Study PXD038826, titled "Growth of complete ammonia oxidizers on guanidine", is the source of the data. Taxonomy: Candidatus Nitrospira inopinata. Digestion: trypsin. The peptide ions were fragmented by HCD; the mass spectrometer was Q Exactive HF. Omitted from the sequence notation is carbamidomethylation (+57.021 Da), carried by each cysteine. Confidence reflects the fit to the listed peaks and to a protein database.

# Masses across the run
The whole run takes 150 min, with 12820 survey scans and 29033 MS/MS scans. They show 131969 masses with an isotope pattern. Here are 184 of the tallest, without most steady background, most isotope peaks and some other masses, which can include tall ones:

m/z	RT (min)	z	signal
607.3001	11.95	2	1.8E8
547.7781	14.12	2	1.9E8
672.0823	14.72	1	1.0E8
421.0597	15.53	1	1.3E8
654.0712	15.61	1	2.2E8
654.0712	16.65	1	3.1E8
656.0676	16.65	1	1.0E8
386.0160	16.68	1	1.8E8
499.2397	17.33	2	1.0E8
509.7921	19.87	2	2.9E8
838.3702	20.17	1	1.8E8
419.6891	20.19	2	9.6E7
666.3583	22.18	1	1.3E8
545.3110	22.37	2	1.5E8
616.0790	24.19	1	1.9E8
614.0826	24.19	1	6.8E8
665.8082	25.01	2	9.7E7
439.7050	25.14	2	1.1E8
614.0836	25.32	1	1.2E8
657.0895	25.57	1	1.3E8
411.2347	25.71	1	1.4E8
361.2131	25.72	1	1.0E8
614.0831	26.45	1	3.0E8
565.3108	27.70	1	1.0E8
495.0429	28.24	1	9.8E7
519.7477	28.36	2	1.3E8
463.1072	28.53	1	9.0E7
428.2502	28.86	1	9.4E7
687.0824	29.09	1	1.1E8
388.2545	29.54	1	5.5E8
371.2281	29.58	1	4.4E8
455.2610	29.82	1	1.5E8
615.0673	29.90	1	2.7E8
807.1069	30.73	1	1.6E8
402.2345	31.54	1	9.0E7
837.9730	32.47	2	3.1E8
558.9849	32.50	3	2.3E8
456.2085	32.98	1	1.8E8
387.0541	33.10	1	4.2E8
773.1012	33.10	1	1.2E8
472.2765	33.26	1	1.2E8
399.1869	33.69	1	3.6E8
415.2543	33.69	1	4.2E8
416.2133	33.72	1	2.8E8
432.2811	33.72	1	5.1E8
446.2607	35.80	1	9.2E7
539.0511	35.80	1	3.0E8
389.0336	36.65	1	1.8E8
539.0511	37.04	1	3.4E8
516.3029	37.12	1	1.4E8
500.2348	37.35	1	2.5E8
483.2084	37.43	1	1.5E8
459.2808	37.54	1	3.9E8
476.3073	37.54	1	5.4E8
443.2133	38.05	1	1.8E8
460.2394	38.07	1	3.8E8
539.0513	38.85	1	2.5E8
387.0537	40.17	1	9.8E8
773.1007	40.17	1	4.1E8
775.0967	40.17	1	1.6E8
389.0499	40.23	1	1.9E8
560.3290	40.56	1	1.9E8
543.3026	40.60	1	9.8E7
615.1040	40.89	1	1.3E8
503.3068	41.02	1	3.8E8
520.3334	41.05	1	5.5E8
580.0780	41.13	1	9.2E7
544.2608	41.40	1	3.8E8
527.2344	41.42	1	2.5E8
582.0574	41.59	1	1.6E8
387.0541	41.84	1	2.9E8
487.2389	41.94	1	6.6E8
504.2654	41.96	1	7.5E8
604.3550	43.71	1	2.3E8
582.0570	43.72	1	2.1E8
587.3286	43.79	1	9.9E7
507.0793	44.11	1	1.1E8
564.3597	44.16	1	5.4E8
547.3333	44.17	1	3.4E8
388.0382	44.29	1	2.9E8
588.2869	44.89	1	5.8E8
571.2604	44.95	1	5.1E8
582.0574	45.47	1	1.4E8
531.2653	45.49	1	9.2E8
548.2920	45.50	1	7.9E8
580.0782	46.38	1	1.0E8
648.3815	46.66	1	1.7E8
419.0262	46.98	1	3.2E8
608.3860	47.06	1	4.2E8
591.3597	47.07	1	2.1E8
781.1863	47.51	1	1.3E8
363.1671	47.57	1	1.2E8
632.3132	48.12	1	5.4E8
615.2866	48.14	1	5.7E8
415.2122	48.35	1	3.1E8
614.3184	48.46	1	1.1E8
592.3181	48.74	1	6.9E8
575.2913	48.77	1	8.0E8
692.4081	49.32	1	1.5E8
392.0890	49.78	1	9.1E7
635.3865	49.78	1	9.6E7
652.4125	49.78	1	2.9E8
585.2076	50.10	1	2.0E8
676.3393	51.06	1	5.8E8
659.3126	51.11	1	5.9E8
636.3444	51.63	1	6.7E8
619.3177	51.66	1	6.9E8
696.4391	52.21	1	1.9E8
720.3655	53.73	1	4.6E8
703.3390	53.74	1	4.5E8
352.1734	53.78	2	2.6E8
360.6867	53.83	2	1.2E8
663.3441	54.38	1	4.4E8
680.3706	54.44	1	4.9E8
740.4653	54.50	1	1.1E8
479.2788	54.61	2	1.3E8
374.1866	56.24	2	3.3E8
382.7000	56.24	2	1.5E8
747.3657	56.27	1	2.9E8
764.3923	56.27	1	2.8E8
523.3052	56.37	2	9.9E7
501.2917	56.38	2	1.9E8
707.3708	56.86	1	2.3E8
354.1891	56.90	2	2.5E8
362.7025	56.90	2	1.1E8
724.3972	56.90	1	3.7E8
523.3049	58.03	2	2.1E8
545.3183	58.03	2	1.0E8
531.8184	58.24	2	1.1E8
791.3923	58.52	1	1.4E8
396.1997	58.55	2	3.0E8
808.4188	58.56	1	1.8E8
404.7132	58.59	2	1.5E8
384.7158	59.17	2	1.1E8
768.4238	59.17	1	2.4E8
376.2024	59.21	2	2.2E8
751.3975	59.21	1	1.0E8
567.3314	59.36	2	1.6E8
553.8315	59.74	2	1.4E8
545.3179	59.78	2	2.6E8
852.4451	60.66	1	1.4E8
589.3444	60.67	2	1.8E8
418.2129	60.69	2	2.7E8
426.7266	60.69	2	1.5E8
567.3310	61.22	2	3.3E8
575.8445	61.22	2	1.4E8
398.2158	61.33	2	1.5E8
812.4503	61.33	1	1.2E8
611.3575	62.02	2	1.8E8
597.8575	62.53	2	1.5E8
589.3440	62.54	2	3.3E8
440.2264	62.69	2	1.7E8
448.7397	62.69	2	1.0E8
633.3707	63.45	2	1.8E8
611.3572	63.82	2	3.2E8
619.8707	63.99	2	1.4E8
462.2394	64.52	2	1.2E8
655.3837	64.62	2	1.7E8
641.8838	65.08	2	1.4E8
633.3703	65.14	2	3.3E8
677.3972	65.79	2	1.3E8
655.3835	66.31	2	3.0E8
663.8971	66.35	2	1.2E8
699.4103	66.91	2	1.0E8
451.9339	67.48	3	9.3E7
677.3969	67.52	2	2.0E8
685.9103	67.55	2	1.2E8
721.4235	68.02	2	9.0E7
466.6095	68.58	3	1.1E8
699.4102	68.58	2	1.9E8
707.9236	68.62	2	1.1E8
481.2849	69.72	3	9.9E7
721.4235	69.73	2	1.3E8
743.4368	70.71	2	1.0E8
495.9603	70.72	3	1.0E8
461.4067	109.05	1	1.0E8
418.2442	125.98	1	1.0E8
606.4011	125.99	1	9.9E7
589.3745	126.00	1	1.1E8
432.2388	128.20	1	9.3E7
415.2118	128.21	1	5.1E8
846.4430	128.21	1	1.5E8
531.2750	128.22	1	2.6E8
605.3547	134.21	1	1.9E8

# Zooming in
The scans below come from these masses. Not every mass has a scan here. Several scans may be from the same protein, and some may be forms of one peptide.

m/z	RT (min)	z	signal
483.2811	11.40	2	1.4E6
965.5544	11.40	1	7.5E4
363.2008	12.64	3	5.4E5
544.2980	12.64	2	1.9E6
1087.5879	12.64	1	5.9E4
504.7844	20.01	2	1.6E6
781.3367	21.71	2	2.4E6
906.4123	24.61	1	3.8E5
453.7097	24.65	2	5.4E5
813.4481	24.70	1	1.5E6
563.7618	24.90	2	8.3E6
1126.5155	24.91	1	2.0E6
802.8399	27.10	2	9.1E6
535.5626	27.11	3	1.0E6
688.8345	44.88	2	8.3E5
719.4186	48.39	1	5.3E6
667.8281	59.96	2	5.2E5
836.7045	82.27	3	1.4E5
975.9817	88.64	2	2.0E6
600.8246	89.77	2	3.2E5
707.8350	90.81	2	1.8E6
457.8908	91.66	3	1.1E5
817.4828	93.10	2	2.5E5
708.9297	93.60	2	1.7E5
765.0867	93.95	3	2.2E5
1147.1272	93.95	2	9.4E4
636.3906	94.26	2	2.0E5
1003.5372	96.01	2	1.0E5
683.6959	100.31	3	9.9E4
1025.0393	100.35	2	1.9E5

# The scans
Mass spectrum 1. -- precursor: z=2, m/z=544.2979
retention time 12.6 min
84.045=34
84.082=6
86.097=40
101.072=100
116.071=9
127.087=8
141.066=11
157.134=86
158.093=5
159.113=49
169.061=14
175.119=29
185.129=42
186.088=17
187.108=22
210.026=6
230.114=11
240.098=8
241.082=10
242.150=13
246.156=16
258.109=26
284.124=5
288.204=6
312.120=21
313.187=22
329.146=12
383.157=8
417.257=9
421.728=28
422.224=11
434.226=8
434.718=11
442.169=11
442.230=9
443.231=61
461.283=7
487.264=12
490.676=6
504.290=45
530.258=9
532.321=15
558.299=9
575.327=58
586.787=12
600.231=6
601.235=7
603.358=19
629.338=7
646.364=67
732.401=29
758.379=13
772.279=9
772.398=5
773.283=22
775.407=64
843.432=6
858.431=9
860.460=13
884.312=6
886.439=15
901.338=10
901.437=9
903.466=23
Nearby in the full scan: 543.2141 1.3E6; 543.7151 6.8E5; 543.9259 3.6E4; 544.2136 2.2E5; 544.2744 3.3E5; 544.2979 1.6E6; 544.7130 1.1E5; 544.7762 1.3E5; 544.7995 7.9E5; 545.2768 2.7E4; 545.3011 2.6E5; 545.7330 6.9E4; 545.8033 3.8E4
Ranked matches: {"ALQEAASK[Carbamyl]AR": "high"}
Source protein: Type-2 restriction enzyme AvaI (avaIR, A0A0S4KNL7, Candidatus Nitrospira)
Fragment assignments: 84.045 -> Imm-E-H2O, 86.097 -> Imm-L/I, 101.072 -> Imm-Q, 157.134 -> a2, 158.093 -> y1-NH3, 175.119 -> y1, 185.129 -> b2, 230.114 -> internal AAS, 240.098 -> internal QE-H2O, 242.150 -> internal LQ, 246.156 -> y2, 258.109 -> internal QE, 313.187 -> b3, 329.146 -> internal QEA, 417.257 -> y3, 442.230 -> b4, 443.231 -> y8-H2O^2+, 487.264 -> y4-NH3, 504.290 -> y4, 558.299 -> y5-NH3, 575.327 -> y5, 629.338 -> y6-NH3, 646.364 -> y6, 758.379 -> y7-NH3, 775.407 -> y7, 886.439 -> y8-NH3, 903.466 -> y8

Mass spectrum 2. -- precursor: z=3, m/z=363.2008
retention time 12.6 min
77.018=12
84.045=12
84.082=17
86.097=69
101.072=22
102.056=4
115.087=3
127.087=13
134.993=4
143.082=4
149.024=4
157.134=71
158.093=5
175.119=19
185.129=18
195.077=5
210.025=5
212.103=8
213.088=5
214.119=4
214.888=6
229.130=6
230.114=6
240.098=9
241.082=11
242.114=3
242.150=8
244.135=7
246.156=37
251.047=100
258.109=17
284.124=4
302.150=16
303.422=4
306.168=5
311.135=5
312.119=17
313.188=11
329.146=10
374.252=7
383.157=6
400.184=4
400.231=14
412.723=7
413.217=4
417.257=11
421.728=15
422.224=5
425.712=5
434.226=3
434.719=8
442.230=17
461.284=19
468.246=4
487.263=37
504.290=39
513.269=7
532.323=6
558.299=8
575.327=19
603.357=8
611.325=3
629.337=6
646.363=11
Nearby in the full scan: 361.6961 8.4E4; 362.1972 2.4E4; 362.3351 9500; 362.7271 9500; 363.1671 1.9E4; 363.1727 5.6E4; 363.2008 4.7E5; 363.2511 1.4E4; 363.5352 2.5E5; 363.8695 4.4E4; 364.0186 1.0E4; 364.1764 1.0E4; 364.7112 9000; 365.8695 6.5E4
Same neutral mass as scan 1, at another charge and at about the same time. Recurring here: that scan's b3, b4, y1, y2, y3, y4, y5 and y6.
Ranked matches: {"ALQEAASK[Carbamyl]AR": "high"}
Source protein: Type-2 restriction enzyme AvaI (avaIR, A0A0S4KNL7, Candidatus Nitrospira)
Fragment assignments: 84.045 -> Imm-E-H2O, 86.097 -> Imm-L/I, 101.072 -> Imm-Q, 102.056 -> Imm-E, 115.087 -> internal AA-CO, 143.082 -> internal AA, 157.134 -> a2, 158.093 -> y1-NH3, 175.119 -> y1, 185.129 -> b2, 212.103 -> internal AAS-H2O, 229.130 -> y2-NH3, 230.114 -> internal AAS, 240.098 -> internal QE-H2O, 242.150 -> internal LQ, 244.135 -> y4-NH3^2+, 246.156 -> y2, 258.109 -> internal QE, 311.135 -> internal QEA-H2O, 313.188 -> b3, 329.146 -> internal QEA, 400.184 -> internal QEAA, 400.231 -> y3-NH3, 417.257 -> y3, 442.230 -> b4, 487.263 -> y4-NH3, 504.290 -> y4, 513.269 -> b5, 558.299 -> y5-NH3, 575.327 -> y5, 629.337 -> y6-NH3, 646.363 -> y6

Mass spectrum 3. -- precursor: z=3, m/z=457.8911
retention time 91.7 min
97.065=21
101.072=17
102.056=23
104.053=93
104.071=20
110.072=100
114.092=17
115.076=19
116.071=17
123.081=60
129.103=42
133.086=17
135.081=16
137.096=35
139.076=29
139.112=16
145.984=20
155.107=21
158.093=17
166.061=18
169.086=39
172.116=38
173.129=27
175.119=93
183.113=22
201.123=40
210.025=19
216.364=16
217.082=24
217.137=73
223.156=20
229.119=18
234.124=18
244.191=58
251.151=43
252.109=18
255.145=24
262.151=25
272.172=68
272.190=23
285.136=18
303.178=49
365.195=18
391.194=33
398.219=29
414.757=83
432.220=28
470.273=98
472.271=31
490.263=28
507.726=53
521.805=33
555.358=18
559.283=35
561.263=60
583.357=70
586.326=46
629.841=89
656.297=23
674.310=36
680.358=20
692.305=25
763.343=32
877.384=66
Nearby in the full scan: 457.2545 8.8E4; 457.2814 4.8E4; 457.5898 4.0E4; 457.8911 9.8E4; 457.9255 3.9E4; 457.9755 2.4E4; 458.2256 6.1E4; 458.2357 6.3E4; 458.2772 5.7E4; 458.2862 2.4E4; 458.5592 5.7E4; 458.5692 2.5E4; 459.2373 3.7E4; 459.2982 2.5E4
Ranked matches: {"MLLHNAMEEQR": "very high"}
Source protein: Uncharacterized protein (NITINOP_1491, A0A0S4KXU4, Candidatus Nitrospira)
Fragment assignments: 101.072 -> Imm-Q, 102.056 -> Imm-E, 104.053 -> Imm-M, 110.072 -> Imm-H, 158.093 -> y1-NH3, 175.119 -> y1, 217.137 -> a2, 303.178 -> y2, 365.195 -> internal LHN, 432.220 -> y3, 507.726 -> y8^2+, 561.263 -> y4, 680.358 -> b6, 692.305 -> y5, 763.343 -> y6, 877.384 -> y7

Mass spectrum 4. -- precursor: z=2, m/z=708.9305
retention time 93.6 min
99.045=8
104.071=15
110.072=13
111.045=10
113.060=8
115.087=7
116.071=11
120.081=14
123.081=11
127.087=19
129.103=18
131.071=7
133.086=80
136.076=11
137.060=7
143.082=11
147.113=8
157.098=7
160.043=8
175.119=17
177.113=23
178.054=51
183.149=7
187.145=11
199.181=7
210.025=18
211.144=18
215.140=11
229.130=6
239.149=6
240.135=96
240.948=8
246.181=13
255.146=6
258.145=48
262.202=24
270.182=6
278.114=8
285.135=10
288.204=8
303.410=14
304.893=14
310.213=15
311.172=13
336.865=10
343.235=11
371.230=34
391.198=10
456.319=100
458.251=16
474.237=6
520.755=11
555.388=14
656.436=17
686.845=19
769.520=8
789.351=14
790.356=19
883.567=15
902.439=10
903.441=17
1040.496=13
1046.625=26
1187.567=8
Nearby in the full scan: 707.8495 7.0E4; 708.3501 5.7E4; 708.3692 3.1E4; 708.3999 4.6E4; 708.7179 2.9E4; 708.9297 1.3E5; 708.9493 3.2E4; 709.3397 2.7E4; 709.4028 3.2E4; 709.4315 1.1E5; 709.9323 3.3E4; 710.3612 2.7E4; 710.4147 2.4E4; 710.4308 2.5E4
Ranked matches: {"[Carbamyl]-TLIYNLTVPLVK": "high"}
Source protein: Type-2 restriction enzyme AvaI (avaIR, A0A0S4KNL7, Candidatus Nitrospira)
Fragment assignments: 129.103 -> y1-H2O, 136.076 -> Imm-Y, 147.113 -> y1, 240.135 -> b2-H2O, 246.181 -> y2, 258.145 -> b2, 310.213 -> internal VPL, 343.235 -> a3, 371.230 -> b3, 391.198 -> internal IYN, 456.319 -> y4, 555.388 -> y5, 656.436 -> y6, 769.520 -> y7, 883.567 -> y8, 1046.625 -> y9

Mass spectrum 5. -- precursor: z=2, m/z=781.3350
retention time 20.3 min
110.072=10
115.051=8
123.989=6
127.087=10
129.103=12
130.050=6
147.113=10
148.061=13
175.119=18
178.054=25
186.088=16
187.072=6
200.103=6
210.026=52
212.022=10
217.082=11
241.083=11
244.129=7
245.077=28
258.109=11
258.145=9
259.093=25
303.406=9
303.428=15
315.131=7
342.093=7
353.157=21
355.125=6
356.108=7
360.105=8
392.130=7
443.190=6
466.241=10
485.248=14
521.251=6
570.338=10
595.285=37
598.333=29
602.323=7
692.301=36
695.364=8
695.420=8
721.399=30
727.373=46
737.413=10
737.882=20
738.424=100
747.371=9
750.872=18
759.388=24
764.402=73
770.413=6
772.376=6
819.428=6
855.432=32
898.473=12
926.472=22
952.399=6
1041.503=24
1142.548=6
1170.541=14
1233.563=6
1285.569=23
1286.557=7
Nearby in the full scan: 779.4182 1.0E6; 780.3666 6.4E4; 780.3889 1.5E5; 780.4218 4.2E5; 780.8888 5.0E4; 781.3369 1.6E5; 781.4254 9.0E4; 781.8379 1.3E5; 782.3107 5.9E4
Ranked matches: {"RQEALEQADEDEE": "very high"}
Source protein: Uncharacterized protein (NITINOP_1491, A0A0S4KXU4, Candidatus Nitrospira)
Fragment assignments: 130.050 -> y1-H2O, 148.061 -> y1, 259.093 -> y2-H2O, 315.131 -> internal QAD, 342.093 -> internal DED-H2O, 360.105 -> internal DED, 392.130 -> y3, 485.248 -> b4, 521.251 -> b9^2+, 570.338 -> a5, 598.333 -> b5, 727.373 -> b6, 855.432 -> b7, 898.473 -> a8, 926.472 -> b8, 1041.503 -> b9, 1142.548 -> a10, 1170.541 -> b10, 1285.569 -> b11

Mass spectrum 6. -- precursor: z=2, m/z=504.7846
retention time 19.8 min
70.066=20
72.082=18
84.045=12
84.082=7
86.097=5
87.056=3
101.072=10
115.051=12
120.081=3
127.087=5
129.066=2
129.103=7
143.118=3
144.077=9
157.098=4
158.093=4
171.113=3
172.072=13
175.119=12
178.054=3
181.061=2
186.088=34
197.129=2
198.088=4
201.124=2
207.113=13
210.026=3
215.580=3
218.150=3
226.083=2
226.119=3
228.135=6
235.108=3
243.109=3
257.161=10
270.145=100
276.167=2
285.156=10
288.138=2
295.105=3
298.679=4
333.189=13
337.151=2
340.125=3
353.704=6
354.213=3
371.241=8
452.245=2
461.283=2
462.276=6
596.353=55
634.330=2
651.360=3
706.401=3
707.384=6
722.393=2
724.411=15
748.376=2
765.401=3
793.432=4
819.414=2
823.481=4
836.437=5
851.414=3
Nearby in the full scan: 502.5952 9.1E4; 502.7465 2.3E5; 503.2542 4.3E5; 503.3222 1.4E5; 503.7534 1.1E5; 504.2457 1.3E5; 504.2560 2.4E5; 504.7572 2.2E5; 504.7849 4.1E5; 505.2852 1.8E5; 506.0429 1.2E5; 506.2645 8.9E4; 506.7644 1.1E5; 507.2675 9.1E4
Ranked matches: {"[Carbamyl]-AAVQPQPVR": "high"}
Source protein: Lipoprotein (NITINOP_0744, A0A0S4KMX2, Candidatus Nitrospira)
Fragment assignments: 70.066 -> Imm-P, 72.082 -> Imm-V, 84.045 -> Imm-Q-NH3, 87.056 -> a1, 101.072 -> Imm-Q, 115.051 -> b1, 143.118 -> internal AV-CO, 158.093 -> a2, 171.113 -> internal AV, 175.119 -> y1, 186.088 -> b2, 197.129 -> internal PV, 226.119 -> internal QP, 228.135 -> internal VQ, 257.161 -> a3, 285.156 -> b3, 298.679 -> y5^2+, 354.213 -> y3-NH3, 371.241 -> y3, 596.353 -> y5, 707.384 -> y6-NH3, 724.411 -> y6, 823.481 -> y7

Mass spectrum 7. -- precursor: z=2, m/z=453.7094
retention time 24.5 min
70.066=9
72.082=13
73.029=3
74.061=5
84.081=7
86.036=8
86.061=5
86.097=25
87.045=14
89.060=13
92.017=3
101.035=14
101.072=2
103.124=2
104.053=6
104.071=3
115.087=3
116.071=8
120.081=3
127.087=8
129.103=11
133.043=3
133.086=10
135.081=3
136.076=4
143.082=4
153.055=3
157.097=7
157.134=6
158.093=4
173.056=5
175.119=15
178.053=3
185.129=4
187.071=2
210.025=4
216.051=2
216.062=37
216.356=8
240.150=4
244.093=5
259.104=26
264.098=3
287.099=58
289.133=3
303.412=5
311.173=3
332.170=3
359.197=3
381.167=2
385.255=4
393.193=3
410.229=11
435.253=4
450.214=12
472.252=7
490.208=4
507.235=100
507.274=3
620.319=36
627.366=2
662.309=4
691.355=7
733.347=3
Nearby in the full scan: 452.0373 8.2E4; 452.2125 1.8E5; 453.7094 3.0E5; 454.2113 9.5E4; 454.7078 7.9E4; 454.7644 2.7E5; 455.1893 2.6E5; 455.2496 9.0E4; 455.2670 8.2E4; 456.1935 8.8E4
Ranked matches: {"[Carbamyl]-GDALGGSMR": "high"}
Source protein: Type-2 restriction enzyme AvaI (avaIR, A0A0S4KNL7, Candidatus Nitrospira)
Fragment assignments: 86.097 -> Imm-L/I, 101.035 -> b1, 104.053 -> Imm-M, 157.134 -> internal AL-CO, 158.093 -> y1-NH3, 175.119 -> y1, 185.129 -> internal AL, 187.071 -> internal DA, 216.062 -> b2, 259.104 -> a3, 287.099 -> b3, 289.133 -> y2-NH3, 393.193 -> y3, 450.214 -> y4, 490.208 -> y5-NH3, 507.235 -> y5, 620.319 -> y6, 691.355 -> y7

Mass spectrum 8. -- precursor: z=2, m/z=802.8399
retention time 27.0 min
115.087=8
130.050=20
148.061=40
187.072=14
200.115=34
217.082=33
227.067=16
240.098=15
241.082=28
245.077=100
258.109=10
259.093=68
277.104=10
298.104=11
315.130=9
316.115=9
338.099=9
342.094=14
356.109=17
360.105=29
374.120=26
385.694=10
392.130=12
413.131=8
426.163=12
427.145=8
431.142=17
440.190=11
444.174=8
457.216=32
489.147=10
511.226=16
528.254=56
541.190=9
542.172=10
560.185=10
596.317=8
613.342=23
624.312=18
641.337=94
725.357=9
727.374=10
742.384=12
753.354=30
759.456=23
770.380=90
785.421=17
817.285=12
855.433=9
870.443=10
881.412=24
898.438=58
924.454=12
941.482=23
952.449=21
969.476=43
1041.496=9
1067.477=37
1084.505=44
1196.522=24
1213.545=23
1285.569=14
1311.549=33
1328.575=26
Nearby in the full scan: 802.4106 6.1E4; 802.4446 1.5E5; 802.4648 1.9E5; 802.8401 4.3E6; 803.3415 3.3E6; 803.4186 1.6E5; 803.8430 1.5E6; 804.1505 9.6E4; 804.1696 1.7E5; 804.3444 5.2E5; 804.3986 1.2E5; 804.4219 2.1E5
Compared with scan 5, this peptide measures about 43.01 Da heavier. Shared peaks include scan 5's y1 and y3. Moved by the same mass: that scan's b4 to 528.254, b5 to 641.337, b6 to 770.380, b7 to 898.438, b8 to 969.476.
Ranked matches: {"[Carbamyl]-RQEALEQADEDEE": "high"}
Source protein: Uncharacterized protein (NITINOP_1491, A0A0S4KXU4, Candidatus Nitrospira)
Fragment assignments: 130.050 -> y1-H2O, 148.061 -> y1, 187.072 -> internal AD, 200.115 -> b1, 217.082 -> internal DE-CO, 227.067 -> internal DE-H2O, 240.098 -> internal QE-H2O, 245.077 -> internal DE, 258.109 -> internal QE, 259.093 -> y2-H2O, 277.104 -> y2, 298.104 -> internal ADE-H2O, 315.130 -> internal QAD, 316.115 -> internal ADE, 342.094 -> internal DED-H2O, 360.105 -> internal DED, 374.120 -> y3-H2O, 385.694 -> b6^2+, 392.130 -> y3, 431.142 -> internal ADED, 440.190 -> b3-NH3, 444.174 -> internal EQAD, 457.216 -> b3, 489.147 -> internal DEDE, 511.226 -> b4-NH3, 528.254 -> b4, 613.342 -> a5, 624.312 -> b5-NH3, 641.337 -> b5, 742.384 -> a6, 753.354 -> b6-NH3, 770.380 -> b6, 817.285 -> y7-H2O, 870.443 -> a7, 881.412 -> b7-NH3, 898.438 -> b7, 941.482 -> a8, 952.449 -> b8-NH3, 969.476 -> b8, 1067.477 -> b9-NH3, 1084.505 -> b9, 1196.522 -> b10-NH3, 1213.545 -> b10, 1311.549 -> b11-NH3, 1328.575 -> b11

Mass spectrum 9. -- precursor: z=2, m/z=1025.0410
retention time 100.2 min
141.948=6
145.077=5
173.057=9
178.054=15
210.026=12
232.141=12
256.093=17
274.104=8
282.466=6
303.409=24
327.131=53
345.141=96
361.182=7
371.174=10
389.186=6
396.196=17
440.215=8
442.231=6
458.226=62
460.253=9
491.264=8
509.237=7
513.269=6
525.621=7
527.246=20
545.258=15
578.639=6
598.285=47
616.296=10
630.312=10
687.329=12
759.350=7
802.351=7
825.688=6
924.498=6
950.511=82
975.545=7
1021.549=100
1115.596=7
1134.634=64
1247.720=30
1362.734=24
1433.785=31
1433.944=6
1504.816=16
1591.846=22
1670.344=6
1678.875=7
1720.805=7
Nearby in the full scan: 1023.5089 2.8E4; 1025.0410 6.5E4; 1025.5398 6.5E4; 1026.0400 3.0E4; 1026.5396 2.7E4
Ranked matches: {"[Carbamyl]-ETALSAADLIAPFFVVEGR": "high"}
Source protein: Delta-aminolevulinic acid dehydratase (hemB, A0A0S4KVS6, Candidatus Nitrospira)
Fragment assignments: 173.057 -> b1, 232.141 -> y2, 256.093 -> b2-H2O, 274.104 -> b2, 327.131 -> b3-H2O, 345.141 -> b3, 361.182 -> y3, 440.215 -> b4-H2O, 458.226 -> b4, 460.253 -> y4, 491.264 -> internal PFFV, 527.246 -> b5-H2O, 545.258 -> b5, 598.285 -> b6-H2O, 616.296 -> b6, 687.329 -> b7, 950.511 -> y8, 1021.549 -> y9, 1134.634 -> y10, 1247.720 -> y11, 1362.734 -> y12, 1433.785 -> y13, 1504.816 -> y14, 1591.846 -> y15

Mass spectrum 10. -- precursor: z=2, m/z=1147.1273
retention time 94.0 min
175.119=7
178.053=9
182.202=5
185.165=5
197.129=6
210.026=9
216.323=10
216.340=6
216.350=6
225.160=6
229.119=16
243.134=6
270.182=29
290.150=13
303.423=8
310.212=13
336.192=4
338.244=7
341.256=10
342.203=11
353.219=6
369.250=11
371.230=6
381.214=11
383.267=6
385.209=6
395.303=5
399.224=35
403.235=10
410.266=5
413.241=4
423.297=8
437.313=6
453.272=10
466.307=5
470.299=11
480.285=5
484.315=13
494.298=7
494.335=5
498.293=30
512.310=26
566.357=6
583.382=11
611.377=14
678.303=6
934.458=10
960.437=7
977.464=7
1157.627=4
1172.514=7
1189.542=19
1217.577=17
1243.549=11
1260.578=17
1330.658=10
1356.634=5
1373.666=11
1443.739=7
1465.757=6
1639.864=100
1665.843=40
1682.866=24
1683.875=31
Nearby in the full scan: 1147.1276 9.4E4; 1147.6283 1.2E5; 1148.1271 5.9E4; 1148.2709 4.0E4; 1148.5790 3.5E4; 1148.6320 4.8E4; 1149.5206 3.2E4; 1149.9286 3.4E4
Ranked matches: {"VGLVEIPVLIAPDQK[Carbamyl]AWMDR": "high"}
Source protein: Uncharacterized protein (NITINOP_1491, A0A0S4KXU4, Candidatus Nitrospira)
Fragment assignments: 175.119 -> y1, 270.182 -> b3, 290.150 -> y2, 310.212 -> internal IPV, 341.256 -> a4, 342.203 -> internal LVE, 369.250 -> b4, 399.224 -> internal GLVE, 423.297 -> internal IPVL, 470.299 -> a5, 480.285 -> b5-H2O, 494.335 -> internal PVLIA, 498.293 -> b5, 583.382 -> a6, 611.377 -> b6, 678.303 -> y5, 960.437 -> y7-NH3, 977.464 -> y7, 1172.514 -> y9-NH3, 1189.542 -> y9, 1243.549 -> y10-NH3, 1260.578 -> y10, 1356.634 -> y11-NH3, 1373.666 -> y11, 1665.843 -> y14-NH3, 1682.866 -> y14, 1683.875 -> y14 13C

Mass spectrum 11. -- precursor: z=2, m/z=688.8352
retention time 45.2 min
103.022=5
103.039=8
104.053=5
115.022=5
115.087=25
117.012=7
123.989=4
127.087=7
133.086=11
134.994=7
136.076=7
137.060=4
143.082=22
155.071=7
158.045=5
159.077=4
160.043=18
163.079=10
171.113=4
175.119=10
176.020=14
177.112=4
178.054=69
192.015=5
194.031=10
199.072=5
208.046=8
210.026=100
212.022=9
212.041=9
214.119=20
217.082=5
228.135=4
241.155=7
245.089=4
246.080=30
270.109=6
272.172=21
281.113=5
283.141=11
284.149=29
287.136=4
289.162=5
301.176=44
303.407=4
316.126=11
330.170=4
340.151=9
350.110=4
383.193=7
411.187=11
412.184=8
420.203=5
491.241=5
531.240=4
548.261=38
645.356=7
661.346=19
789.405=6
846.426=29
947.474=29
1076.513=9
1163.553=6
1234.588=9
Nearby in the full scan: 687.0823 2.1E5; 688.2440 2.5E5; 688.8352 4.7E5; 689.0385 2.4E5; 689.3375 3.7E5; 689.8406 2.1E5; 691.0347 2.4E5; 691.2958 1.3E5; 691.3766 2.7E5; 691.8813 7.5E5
Ranked matches: {"[Carbamyl]-VASETGQIGAMNR": "high"}
Source protein: Uncharacterized protein (NITINOP_1433, A0A0S4KT95, Candidatus Nitrospira)
Fragment assignments: 104.053 -> Imm-M, 115.087 -> a1, 143.082 -> b1, 175.119 -> y1, 214.119 -> b2, 283.141 -> b3-H2O, 287.136 -> internal TGQ, 289.162 -> y2, 412.184 -> b4-H2O, 420.203 -> y3, 491.241 -> y4, 531.240 -> b5, 548.261 -> y5, 661.346 -> y6, 789.405 -> y7, 846.426 -> y8, 947.474 -> y9, 1076.513 -> y10, 1163.553 -> y11, 1234.588 -> y12

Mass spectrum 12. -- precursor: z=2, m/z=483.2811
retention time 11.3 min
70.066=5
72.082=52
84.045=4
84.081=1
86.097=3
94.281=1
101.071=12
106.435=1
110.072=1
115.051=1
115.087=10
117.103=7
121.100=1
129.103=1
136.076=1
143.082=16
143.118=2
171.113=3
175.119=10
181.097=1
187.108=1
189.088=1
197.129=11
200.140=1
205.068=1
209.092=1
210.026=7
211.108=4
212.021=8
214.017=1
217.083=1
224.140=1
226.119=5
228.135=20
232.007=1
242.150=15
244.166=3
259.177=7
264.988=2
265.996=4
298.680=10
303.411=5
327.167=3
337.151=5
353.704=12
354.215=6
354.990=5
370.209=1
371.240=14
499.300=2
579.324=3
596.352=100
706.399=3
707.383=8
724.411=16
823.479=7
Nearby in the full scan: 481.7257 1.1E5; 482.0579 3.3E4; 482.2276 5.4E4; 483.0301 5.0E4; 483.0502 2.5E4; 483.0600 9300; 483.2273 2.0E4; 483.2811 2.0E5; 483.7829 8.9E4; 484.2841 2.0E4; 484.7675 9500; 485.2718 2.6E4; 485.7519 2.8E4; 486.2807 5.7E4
Against scan 6, the neutral mass is about 43.01 Da lighter. Shared peaks include scan 6's y1, y3, y5, y5^2+, y6 and y7. Shifted by that mass: that scan's b2 to 143.082, b3 to 242.150.
Ranked matches: {"AAVQPQPVR": "very high"}
Source protein: Lipoprotein (NITINOP_0744, A0A0S4KMX2, Candidatus Nitrospira)
Fragment assignments: 70.066 -> Imm-P, 72.082 -> Imm-V, 84.045 -> Imm-Q-NH3, 101.071 -> Imm-Q, 115.087 -> a2, 143.082 -> b2, 143.118 -> internal AV-CO, 171.113 -> internal AV, 175.119 -> y1, 197.129 -> internal PV, 200.140 -> internal VQ-CO, 224.140 -> b3-H2O, 226.119 -> internal QP, 228.135 -> internal VQ, 242.150 -> b3, 298.680 -> y5^2+, 354.215 -> y3-NH3, 370.209 -> b4, 371.240 -> y3, 499.300 -> y4, 579.324 -> y5-NH3, 596.352 -> y5, 707.383 -> y6-NH3, 724.411 -> y6, 823.479 -> y7

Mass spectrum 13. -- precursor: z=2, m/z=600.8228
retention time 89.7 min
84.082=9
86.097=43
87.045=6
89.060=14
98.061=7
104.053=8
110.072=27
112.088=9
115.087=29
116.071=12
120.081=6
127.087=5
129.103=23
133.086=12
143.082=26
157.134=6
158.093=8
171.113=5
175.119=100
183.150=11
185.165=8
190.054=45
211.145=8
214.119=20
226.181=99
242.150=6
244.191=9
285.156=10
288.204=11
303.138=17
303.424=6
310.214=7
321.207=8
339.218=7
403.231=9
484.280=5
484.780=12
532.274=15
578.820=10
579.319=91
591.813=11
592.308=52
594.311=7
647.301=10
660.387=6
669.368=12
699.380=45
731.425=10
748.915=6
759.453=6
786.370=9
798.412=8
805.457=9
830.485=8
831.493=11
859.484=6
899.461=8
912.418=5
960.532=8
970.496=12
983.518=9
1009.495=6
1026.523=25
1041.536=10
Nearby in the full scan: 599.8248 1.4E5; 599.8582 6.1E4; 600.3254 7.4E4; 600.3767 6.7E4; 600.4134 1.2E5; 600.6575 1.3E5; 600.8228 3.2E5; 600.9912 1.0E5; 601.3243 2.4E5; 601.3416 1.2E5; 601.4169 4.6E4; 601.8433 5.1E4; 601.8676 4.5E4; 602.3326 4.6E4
Ranked matches: {"[Carbamyl]-VAAIRDELDR": "high"}
Source protein: Delta-aminolevulinic acid dehydratase (hemB, A0A0S4KVS6, Candidatus Nitrospira)
Fragment assignments: 86.097 -> Imm-L/I, 112.088 -> Imm-R-NH3, 115.087 -> a1, 143.082 -> b1, 158.093 -> y1-NH3, 175.119 -> y1, 214.119 -> b2, 285.156 -> b3, 403.231 -> y3, 532.274 -> y4, 591.813 -> p-H2O^2+, 592.308 -> p-NH3^2+, 647.301 -> y5, 669.368 -> b6, 786.370 -> y6-NH3, 798.412 -> b7, 899.461 -> y7-NH3, 970.496 -> y8-NH3, 1009.495 -> b9-NH3, 1026.523 -> b9, 1041.536 -> y9-NH3

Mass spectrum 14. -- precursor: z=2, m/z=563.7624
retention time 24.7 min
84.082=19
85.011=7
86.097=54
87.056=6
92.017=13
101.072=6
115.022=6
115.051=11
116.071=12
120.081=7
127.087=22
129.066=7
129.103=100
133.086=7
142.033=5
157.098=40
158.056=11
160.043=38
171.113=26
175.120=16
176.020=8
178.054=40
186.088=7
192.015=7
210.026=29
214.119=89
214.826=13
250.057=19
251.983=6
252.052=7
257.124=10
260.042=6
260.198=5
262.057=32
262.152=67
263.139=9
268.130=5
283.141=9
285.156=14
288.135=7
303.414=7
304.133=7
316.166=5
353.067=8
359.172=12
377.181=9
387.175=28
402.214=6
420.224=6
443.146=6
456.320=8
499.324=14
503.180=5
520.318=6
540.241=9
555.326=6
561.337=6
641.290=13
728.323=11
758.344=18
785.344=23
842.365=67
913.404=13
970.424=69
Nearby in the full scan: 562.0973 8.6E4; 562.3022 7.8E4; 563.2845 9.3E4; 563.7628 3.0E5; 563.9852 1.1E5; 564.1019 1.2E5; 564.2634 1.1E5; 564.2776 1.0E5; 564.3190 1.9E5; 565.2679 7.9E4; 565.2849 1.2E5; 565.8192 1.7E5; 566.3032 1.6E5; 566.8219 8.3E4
Ranked matches: {"[Carbamyl]-IGAGGSTYDSR": "high"}
Source protein: Uncharacterized protein (NITINOP_1433, A0A0S4KT95, Candidatus Nitrospira)
Fragment assignments: 86.097 -> Imm-L/I, 87.056 -> internal GG-CO, 101.072 -> internal GA-CO, 115.051 -> internal GG, 129.066 -> internal GA, 129.103 -> a1, 157.098 -> b1, 175.120 -> y1, 186.088 -> internal GAG, 214.119 -> b2, 262.152 -> y2, 285.156 -> b3, 359.172 -> y3-H2O, 377.181 -> y3, 540.241 -> y4, 641.290 -> y5, 728.323 -> y6, 785.344 -> y7, 842.365 -> y8, 913.404 -> y9, 970.424 -> y10

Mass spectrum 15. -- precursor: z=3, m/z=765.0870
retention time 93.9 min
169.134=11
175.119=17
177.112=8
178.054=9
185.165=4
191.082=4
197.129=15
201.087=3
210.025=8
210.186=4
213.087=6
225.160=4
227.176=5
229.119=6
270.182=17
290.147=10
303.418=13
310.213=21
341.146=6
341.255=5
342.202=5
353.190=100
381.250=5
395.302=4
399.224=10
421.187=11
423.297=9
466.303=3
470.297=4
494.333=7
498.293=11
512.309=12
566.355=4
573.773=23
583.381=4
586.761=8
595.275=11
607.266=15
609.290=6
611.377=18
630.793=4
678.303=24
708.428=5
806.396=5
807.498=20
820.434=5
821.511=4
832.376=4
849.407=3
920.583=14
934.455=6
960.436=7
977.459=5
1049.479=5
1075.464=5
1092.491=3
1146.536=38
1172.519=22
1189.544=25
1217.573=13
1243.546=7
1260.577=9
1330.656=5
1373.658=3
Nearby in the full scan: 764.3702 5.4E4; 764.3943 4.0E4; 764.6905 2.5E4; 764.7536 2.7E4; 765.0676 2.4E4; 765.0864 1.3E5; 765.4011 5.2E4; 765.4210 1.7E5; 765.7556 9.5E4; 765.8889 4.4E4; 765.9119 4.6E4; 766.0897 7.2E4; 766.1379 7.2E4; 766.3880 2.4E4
The same neutral mass as scan 10, in a different charge state and at about the same time. Recurring here: scan 10's b6, y1, y2, y5, y7, y9, y10 and y11.
Ranked matches: {"VGLVEIPVLIAPDQK[Carbamyl]AWMDR": "high"}
Source protein: Uncharacterized protein (NITINOP_1491, A0A0S4KXU4, Candidatus Nitrospira)
Fragment assignments: 169.134 -> internal PV-CO, 175.119 -> y1, 197.129 -> internal PV, 213.087 -> internal PD, 227.176 -> internal LI, 229.119 -> internal VE, 270.182 -> b3, 290.147 -> y2, 310.213 -> internal IPV, 341.146 -> internal PDQ, 342.202 -> internal LVE, 399.224 -> internal GLVE, 421.187 -> y3, 423.297 -> internal IPVL, 470.297 -> a5, 494.333 -> internal PVLIA, 498.293 -> b5, 583.381 -> a6, 586.761 -> y9-NH3^2+, 595.275 -> y9^2+, 607.266 -> y4, 611.377 -> b6, 630.793 -> y10^2+, 678.303 -> y5, 708.428 -> b7, 807.498 -> b8, 832.376 -> y6-NH3, 849.407 -> y6, 920.583 -> b9, 960.436 -> y7-NH3, 977.459 -> y7, 1075.464 -> y8-NH3, 1092.491 -> y8, 1172.519 -> y9-NH3, 1189.544 -> y9, 1243.546 -> y10-NH3, 1260.577 -> y10, 1373.658 -> y11

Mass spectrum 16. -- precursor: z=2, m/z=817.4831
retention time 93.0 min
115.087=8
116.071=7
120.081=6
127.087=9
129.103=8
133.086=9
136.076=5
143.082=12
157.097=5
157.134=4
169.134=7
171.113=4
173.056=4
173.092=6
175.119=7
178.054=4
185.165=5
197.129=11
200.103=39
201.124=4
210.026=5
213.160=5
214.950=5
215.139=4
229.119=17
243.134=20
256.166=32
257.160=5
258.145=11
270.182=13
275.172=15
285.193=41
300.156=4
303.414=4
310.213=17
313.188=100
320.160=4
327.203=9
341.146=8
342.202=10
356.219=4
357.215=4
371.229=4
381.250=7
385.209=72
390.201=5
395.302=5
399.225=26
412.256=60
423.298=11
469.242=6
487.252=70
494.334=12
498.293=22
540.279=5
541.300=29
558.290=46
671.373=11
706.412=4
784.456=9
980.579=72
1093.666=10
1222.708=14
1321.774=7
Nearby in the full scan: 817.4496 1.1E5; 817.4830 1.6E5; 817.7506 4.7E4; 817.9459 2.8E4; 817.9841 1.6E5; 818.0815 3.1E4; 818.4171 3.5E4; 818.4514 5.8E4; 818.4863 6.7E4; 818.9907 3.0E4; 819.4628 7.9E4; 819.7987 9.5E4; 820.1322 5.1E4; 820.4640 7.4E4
Ranked matches: {"[Carbamyl]-VGLVEIPVLIAPDQK": "high"}
Source protein: Uncharacterized protein (NITINOP_1491, A0A0S4KXU4, Candidatus Nitrospira)
Fragment assignments: 115.087 -> a1, 129.103 -> y1-H2O, 143.082 -> b1, 169.134 -> internal PV-CO, 171.113 -> internal GL, 185.165 -> internal LV-CO, 197.129 -> internal PV, 200.103 -> b2, 201.124 -> internal VE-CO, 213.160 -> internal LV, 215.139 -> internal EI-CO, 229.119 -> internal VE, 243.134 -> internal EI, 257.160 -> y2-H2O, 258.145 -> y2-NH3, 270.182 -> internal GLV, 275.172 -> y2, 285.193 -> a3, 310.213 -> internal IPV, 313.188 -> b3, 341.146 -> internal PDQ, 342.202 -> internal LVE, 390.201 -> y3, 399.225 -> internal GLVE, 412.256 -> b4, 423.298 -> internal IPVL, 469.242 -> y4-H2O, 487.252 -> y4, 494.334 -> internal PVLIA, 540.279 -> y5-H2O, 541.300 -> b5, 558.290 -> y5, 671.373 -> y6, 784.456 -> y7, 980.579 -> y9, 1093.666 -> y10, 1222.708 -> y11, 1321.774 -> y12

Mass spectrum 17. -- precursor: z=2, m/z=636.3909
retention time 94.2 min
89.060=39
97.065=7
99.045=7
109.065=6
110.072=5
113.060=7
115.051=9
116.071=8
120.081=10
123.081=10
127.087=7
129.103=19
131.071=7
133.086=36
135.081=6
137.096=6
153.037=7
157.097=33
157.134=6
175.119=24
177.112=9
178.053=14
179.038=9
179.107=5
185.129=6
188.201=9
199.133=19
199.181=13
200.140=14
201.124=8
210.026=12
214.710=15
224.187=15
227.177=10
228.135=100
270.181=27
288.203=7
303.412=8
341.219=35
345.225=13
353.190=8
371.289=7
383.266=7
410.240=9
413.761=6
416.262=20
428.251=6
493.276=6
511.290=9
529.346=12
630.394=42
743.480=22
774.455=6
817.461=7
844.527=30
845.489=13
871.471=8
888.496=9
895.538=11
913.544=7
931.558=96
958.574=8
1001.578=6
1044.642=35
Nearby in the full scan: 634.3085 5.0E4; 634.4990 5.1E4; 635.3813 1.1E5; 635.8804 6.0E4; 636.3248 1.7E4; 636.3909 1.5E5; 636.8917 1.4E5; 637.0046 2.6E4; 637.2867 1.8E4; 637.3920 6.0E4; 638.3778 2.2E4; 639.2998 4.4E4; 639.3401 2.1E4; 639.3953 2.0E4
Ranked matches: {"[Carbamyl]-AIISTLTIAGIR": "high"}
Source protein: Type-2 restriction enzyme AvaI (avaIR, A0A0S4KNL7, Candidatus Nitrospira)
Fragment assignments: 115.051 -> b1, 157.134 -> internal IA-CO, 175.119 -> y1, 185.129 -> internal IA, 199.181 -> internal II-CO, 200.140 -> a2, 201.124 -> internal IS, 227.177 -> internal II, 228.135 -> b2, 288.203 -> y2, 341.219 -> b3, 345.225 -> y3, 410.240 -> b4-H2O, 413.761 -> y8-H2O^2+, 416.262 -> y4, 428.251 -> b4, 511.290 -> b5-H2O, 529.346 -> y5, 630.394 -> y6, 743.480 -> y7, 844.527 -> y8, 913.544 -> y9-H2O, 931.558 -> y9, 1044.642 -> y10

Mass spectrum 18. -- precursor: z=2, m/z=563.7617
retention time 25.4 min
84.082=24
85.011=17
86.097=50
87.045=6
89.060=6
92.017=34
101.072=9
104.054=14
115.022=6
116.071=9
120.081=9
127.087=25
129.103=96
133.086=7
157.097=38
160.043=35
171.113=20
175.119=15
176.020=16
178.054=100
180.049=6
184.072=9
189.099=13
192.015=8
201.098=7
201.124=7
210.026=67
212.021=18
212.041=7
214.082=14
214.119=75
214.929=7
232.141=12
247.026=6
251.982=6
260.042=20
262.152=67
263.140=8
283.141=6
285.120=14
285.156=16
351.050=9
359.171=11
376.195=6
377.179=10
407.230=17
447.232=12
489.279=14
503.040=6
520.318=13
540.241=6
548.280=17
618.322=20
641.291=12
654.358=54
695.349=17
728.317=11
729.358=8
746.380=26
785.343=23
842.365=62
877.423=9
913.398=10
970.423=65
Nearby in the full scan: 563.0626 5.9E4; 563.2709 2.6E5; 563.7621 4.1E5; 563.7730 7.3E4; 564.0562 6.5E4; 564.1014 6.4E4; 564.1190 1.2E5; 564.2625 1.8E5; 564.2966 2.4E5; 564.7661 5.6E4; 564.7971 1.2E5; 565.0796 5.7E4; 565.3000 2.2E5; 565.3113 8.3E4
The same precursor as scan 14. Recurring here: scan 14's y3, y4, y5, y6, y7, y8, y9 and y10.
Ranked matches: {"[Carbamyl]-IGAGGSTYDSR": "high"}
Source protein: Uncharacterized protein (NITINOP_1433, A0A0S4KT95, Candidatus Nitrospira)
Fragment assignments: 86.097 -> Imm-L/I, 129.103 -> a1, 157.097 -> b1, 175.119 -> y1, 214.119 -> b2, 262.152 -> y2, 285.156 -> b3, 359.171 -> y3-H2O, 377.179 -> y3, 540.241 -> y4, 641.291 -> y5, 728.317 -> y6, 785.343 -> y7, 842.365 -> y8, 913.398 -> y9, 970.423 -> y10

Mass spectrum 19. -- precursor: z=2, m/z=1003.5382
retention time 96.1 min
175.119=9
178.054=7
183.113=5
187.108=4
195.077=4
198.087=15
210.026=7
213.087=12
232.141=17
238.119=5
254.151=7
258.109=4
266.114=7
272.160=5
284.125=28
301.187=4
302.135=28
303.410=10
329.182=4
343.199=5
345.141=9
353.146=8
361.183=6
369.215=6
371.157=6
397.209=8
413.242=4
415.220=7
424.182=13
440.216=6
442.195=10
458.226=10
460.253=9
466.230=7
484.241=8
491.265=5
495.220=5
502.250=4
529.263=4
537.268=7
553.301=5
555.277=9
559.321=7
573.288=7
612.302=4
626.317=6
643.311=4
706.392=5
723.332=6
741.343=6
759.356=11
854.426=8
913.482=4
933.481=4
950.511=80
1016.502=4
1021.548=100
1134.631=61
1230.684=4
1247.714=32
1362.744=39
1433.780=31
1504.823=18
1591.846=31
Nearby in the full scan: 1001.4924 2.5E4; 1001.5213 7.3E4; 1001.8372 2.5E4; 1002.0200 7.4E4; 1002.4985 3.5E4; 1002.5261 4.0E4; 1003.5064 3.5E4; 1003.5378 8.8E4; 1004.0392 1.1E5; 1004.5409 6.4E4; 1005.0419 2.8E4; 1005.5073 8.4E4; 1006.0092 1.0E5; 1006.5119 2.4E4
Relative to scan 9, this peptide measures about 43.01 Da lighter. Recurring here: that scan's y8, y9, y10, y11, y12, y13, y14 and y15. Moved by the same mass: that scan's b3 to 302.135, b4 to 415.220, b5 to 502.250, b6 to 573.288.
Ranked matches: {"ETALSAADLIAPFFVVEGR": "very high"}
Source protein: Delta-aminolevulinic acid dehydratase (hemB, A0A0S4KVS6, Candidatus Nitrospira)
Fragment assignments: 175.119 -> y1, 213.087 -> b2-H2O, 232.141 -> y2, 254.151 -> internal ALS-H2O, 258.109 -> internal AAD, 272.160 -> internal ALS, 284.125 -> b3-H2O, 302.135 -> b3, 343.199 -> internal ALSA, 345.141 -> internal SAAD, 361.183 -> y3, 397.209 -> b4-H2O, 413.242 -> internal ADLI, 415.220 -> b4, 460.253 -> y4, 484.241 -> b5-H2O, 491.265 -> internal PFFV, 502.250 -> b5, 555.277 -> b6-H2O, 559.321 -> y5, 573.288 -> b6, 626.317 -> b7-H2O, 706.392 -> y6, 741.343 -> b8-H2O, 759.356 -> b8, 854.426 -> b9-H2O, 933.481 -> y8-NH3, 950.511 -> y8, 1021.548 -> y9, 1134.631 -> y10, 1230.684 -> y11-NH3, 1247.714 -> y11, 1362.744 -> y12, 1433.780 -> y13, 1504.823 -> y14, 1591.846 -> y15

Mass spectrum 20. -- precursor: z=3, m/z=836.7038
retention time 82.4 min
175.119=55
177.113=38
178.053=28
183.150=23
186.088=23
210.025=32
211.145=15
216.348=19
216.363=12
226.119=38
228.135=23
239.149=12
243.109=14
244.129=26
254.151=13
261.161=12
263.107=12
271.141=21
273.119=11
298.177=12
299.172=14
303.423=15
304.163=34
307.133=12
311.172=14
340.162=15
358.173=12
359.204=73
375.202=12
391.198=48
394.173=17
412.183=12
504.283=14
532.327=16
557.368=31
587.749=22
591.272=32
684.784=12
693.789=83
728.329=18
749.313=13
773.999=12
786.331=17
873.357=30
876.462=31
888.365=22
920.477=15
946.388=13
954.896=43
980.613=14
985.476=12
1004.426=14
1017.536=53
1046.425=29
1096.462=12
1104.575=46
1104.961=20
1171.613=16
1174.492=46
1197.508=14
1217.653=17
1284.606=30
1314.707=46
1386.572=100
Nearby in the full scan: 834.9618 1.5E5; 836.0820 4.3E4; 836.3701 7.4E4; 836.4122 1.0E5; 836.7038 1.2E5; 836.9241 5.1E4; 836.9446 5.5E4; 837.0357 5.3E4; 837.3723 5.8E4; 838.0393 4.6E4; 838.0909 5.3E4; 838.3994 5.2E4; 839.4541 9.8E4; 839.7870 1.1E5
Ranked matches: {"IGQGGSVYSSGQPDGAGTCHGTEER as its M+1 isotope": "very high"}
Source protein: Uncharacterized protein (NITINOP_1433, A0A0S4KT95, Candidatus Nitrospira)
Fragment assignments: 175.119 -> y1, 186.088 -> internal GAG, 226.119 -> internal GSV-H2O, 243.109 -> internal GQG, 244.129 -> internal GSV, 273.119 -> internal SGQ, 299.172 -> b3, 304.163 -> y2, 587.749 -> y11^2+, 591.272 -> y5, 684.784 -> y13-H2O^2+, 693.789 -> y13^2+, 728.329 -> y6, 749.313 -> y14-NH3^2+, 786.331 -> y15^2+, 873.357 -> y17^2+, 888.365 -> y7, 946.388 -> y18-NH3^2+, 954.896 -> y18^2+, 1004.426 -> y19^2+, 1046.425 -> y9, 1096.462 -> y22-NH3^2+, 1104.961 -> y22^2+, 1174.492 -> y11, 1197.508 -> y24^2+, 1386.572 -> y13

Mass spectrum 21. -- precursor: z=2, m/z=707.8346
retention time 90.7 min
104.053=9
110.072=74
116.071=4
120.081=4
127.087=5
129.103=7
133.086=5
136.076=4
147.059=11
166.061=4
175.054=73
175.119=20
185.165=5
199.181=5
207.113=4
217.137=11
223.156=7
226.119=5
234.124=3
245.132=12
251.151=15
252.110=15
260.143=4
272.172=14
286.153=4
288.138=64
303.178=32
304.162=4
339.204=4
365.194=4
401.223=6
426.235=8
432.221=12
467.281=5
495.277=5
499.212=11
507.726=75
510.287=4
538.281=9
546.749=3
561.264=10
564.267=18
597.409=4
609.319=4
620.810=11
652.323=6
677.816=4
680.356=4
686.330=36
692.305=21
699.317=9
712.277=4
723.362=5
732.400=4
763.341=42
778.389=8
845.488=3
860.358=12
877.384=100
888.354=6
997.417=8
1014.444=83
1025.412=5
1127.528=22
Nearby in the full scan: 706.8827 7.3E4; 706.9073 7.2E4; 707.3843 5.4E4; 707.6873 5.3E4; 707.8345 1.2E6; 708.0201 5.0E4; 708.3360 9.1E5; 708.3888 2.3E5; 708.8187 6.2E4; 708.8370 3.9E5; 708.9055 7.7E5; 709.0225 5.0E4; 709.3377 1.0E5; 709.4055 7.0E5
Compared with scan 3, the neutral mass is about 43.00 Da heavier. Recurring here: scan 3's y1, y2, y3, y4, y5, y6, y7 and y8^2+. Shifted by that mass: that scan's b6 to 723.362.
Ranked matches: {"[Carbamyl]-MLLHNAMEEQR": "high"}
Source protein: Uncharacterized protein (NITINOP_1491, A0A0S4KXU4, Candidatus Nitrospira)
Fragment assignments: 104.053 -> Imm-M, 110.072 -> Imm-H, 147.059 -> a1, 175.054 -> b1, 175.119 -> y1, 223.156 -> internal LH-CO, 251.151 -> internal LH, 252.110 -> internal HN, 260.143 -> a2, 286.153 -> y2-NH3, 288.138 -> b2, 303.178 -> y2, 365.194 -> internal LHN, 401.223 -> b3, 432.221 -> y3, 499.212 -> y8-NH3^2+, 507.726 -> y8^2+, 510.287 -> a4, 538.281 -> b4, 561.264 -> y4, 564.267 -> y9^2+, 620.810 -> y10^2+, 652.323 -> b5, 692.305 -> y5, 699.317 -> p-NH3^2+, 723.362 -> b6, 763.341 -> y6, 860.358 -> y7-NH3, 877.384 -> y7, 997.417 -> y8-NH3, 1014.444 -> y8, 1127.528 -> y9

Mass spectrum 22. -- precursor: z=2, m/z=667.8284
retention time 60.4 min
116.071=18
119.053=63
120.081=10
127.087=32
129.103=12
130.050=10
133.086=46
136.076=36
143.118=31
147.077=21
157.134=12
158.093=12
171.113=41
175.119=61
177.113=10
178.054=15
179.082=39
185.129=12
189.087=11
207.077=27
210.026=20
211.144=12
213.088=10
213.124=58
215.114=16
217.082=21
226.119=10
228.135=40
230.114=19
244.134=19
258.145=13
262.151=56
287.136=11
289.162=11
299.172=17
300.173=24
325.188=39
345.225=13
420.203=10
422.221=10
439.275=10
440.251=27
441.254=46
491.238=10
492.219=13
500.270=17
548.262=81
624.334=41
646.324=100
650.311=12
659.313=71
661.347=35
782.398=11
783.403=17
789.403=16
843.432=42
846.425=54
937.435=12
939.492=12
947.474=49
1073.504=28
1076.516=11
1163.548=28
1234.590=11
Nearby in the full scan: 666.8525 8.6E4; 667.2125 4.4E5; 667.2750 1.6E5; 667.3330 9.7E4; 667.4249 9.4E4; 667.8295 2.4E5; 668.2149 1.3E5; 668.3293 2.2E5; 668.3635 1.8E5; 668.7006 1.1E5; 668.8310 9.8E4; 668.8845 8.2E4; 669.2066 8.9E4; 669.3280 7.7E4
Ranked matches: {"VASETGQIGAMNR as its M+1 isotope": "high"}
Source protein: Uncharacterized protein (NITINOP_1433, A0A0S4KT95, Candidatus Nitrospira)
Fragment assignments: 143.118 -> a2, 158.093 -> y1-NH3, 171.113 -> b2, 175.119 -> y1, 258.145 -> b3, 287.136 -> internal TGQ, 289.162 -> y2, 299.172 -> internal GQI, 420.203 -> y3, 491.238 -> y4, 548.262 -> y5, 661.347 -> y6, 789.403 -> y7, 846.425 -> y8, 947.474 -> y9, 1076.516 -> y10, 1163.548 -> y11, 1234.590 -> y12

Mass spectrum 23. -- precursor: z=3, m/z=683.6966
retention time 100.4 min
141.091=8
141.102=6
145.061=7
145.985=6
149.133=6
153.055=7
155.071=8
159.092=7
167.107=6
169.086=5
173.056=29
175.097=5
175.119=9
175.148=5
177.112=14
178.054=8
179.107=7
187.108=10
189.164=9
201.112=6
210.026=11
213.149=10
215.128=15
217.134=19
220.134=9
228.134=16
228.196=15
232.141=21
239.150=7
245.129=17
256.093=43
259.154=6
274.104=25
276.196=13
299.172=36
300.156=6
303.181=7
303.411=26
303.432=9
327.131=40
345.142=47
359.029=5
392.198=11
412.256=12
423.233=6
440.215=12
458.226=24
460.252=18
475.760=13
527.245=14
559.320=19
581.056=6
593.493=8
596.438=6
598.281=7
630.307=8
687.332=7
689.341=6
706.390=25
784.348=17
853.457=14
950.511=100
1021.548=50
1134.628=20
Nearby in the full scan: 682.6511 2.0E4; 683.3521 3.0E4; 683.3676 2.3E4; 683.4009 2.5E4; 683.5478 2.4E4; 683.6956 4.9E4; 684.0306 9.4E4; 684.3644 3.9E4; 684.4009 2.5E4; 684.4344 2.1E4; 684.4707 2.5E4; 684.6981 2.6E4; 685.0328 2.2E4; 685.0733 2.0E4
The same neutral mass as scan 9, in a different charge state and at about the same time. Recurring here: that scan's b3, b4, b7, y2, y4, y8, y9 and y10.
Ranked matches: {"[Carbamyl]-ETALSAADLIAPFFVVEGR": "high"}
Source protein: Delta-aminolevulinic acid dehydratase (hemB, A0A0S4KVS6, Candidatus Nitrospira)
Fragment assignments: 145.061 -> a1, 173.056 -> b1, 175.119 -> y1, 217.134 -> internal PF-CO, 232.141 -> y2, 245.129 -> internal PF, 256.093 -> b2-H2O, 274.104 -> b2, 300.156 -> internal ADL, 327.131 -> b3-H2O, 345.142 -> b3, 392.198 -> internal PFF, 440.215 -> b4-H2O, 458.226 -> b4, 460.252 -> y4, 475.760 -> y8^2+, 527.245 -> b5-H2O, 559.320 -> y5, 598.281 -> b6-H2O, 687.332 -> b7, 706.390 -> y6, 784.348 -> b8-H2O, 853.457 -> y7, 950.511 -> y8, 1021.548 -> y9, 1134.628 -> y10

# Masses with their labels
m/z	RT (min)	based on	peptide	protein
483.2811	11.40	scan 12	AAVQPQPVR	Lipoprotein (A0A0S4KMX2)
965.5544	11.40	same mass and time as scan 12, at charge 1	AAVQPQPVR	Lipoprotein (A0A0S4KMX2)
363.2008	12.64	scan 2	ALQEAASK[Carbamyl]AR	avaIR
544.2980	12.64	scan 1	ALQEAASK[Carbamyl]AR	avaIR
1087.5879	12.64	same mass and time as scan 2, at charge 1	ALQEAASK[Carbamyl]AR	avaIR
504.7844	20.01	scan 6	[Carbamyl]-AAVQPQPVR	Lipoprotein (A0A0S4KMX2)
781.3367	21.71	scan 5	RQEALEQADEDEE	Uncharacterized protein (A0A0S4KXU4)
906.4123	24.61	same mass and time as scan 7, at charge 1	[Carbamyl]-GDALGGSMR	avaIR
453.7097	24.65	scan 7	[Carbamyl]-GDALGGSMR	avaIR
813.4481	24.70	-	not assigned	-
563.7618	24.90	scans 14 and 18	[Carbamyl]-IGAGGSTYDSR	Uncharacterized protein (A0A0S4KT95)
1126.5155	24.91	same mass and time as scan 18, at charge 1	[Carbamyl]-IGAGGSTYDSR	Uncharacterized protein (A0A0S4KT95)
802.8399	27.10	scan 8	[Carbamyl]-RQEALEQADEDEE	Uncharacterized protein (A0A0S4KXU4)
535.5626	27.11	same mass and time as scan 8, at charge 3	[Carbamyl]-RQEALEQADEDEE	Uncharacterized protein (A0A0S4KXU4)
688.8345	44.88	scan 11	[Carbamyl]-VASETGQIGAMNR	Uncharacterized protein (A0A0S4KT95)
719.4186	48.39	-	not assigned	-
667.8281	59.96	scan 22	VASETGQIGAMNR as its M+1 isotope	Uncharacterized protein (A0A0S4KT95)
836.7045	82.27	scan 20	IGQGGSVYSSGQPDGAGTCHGTEER as its M+1 isotope	Uncharacterized protein (A0A0S4KT95)
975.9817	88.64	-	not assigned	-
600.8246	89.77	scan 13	[Carbamyl]-VAAIRDELDR	hemB
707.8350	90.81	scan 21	[Carbamyl]-MLLHNAMEEQR	Uncharacterized protein (A0A0S4KXU4)
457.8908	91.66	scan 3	MLLHNAMEEQR	Uncharacterized protein (A0A0S4KXU4)
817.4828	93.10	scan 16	[Carbamyl]-VGLVEIPVLIAPDQK	Uncharacterized protein (A0A0S4KXU4)
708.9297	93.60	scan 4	[Carbamyl]-TLIYNLTVPLVK	avaIR
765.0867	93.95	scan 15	VGLVEIPVLIAPDQK[Carbamyl]AWMDR	Uncharacterized protein (A0A0S4KXU4)
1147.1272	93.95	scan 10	VGLVEIPVLIAPDQK[Carbamyl]AWMDR	Uncharacterized protein (A0A0S4KXU4)
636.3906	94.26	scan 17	[Carbamyl]-AIISTLTIAGIR	avaIR
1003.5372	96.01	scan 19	ETALSAADLIAPFFVVEGR	hemB
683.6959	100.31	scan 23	[Carbamyl]-ETALSAADLIAPFFVVEGR	hemB
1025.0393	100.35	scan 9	[Carbamyl]-ETALSAADLIAPFFVVEGR	hemB

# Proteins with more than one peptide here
- Scans 1, 2, 4, 7 and 17: 4 peptides of Type-2 restriction enzyme AvaI (avaIR, A0A0S4KNL7, Candidatus Nitrospira). These scans cover residues 47-56, 122-130, 144-155 and 193-204 of its 318 residues.
- Scans 3, 5, 8, 10, 15, 16 and 21: 4 peptides of Uncharacterized protein (NITINOP_1491, A0A0S4KXU4, Candidatus Nitrospira). These scans cover residues 7-26 and 53-76 of its 76 residues.
- Scans 9, 13, 19 and 23: 2 peptides of Delta-aminolevulinic acid dehydratase (hemB, A0A0S4KVS6, Candidatus Nitrospira). These scans cover residues 23-41 and 172-181 of its 323 residues.
- Scans 11, 14, 18, 20 and 22: 3 peptides of Uncharacterized protein (NITINOP_1433, A0A0S4KT95, Candidatus Nitrospira). These scans cover residues 26-63 and 73-83 of its 114 residues.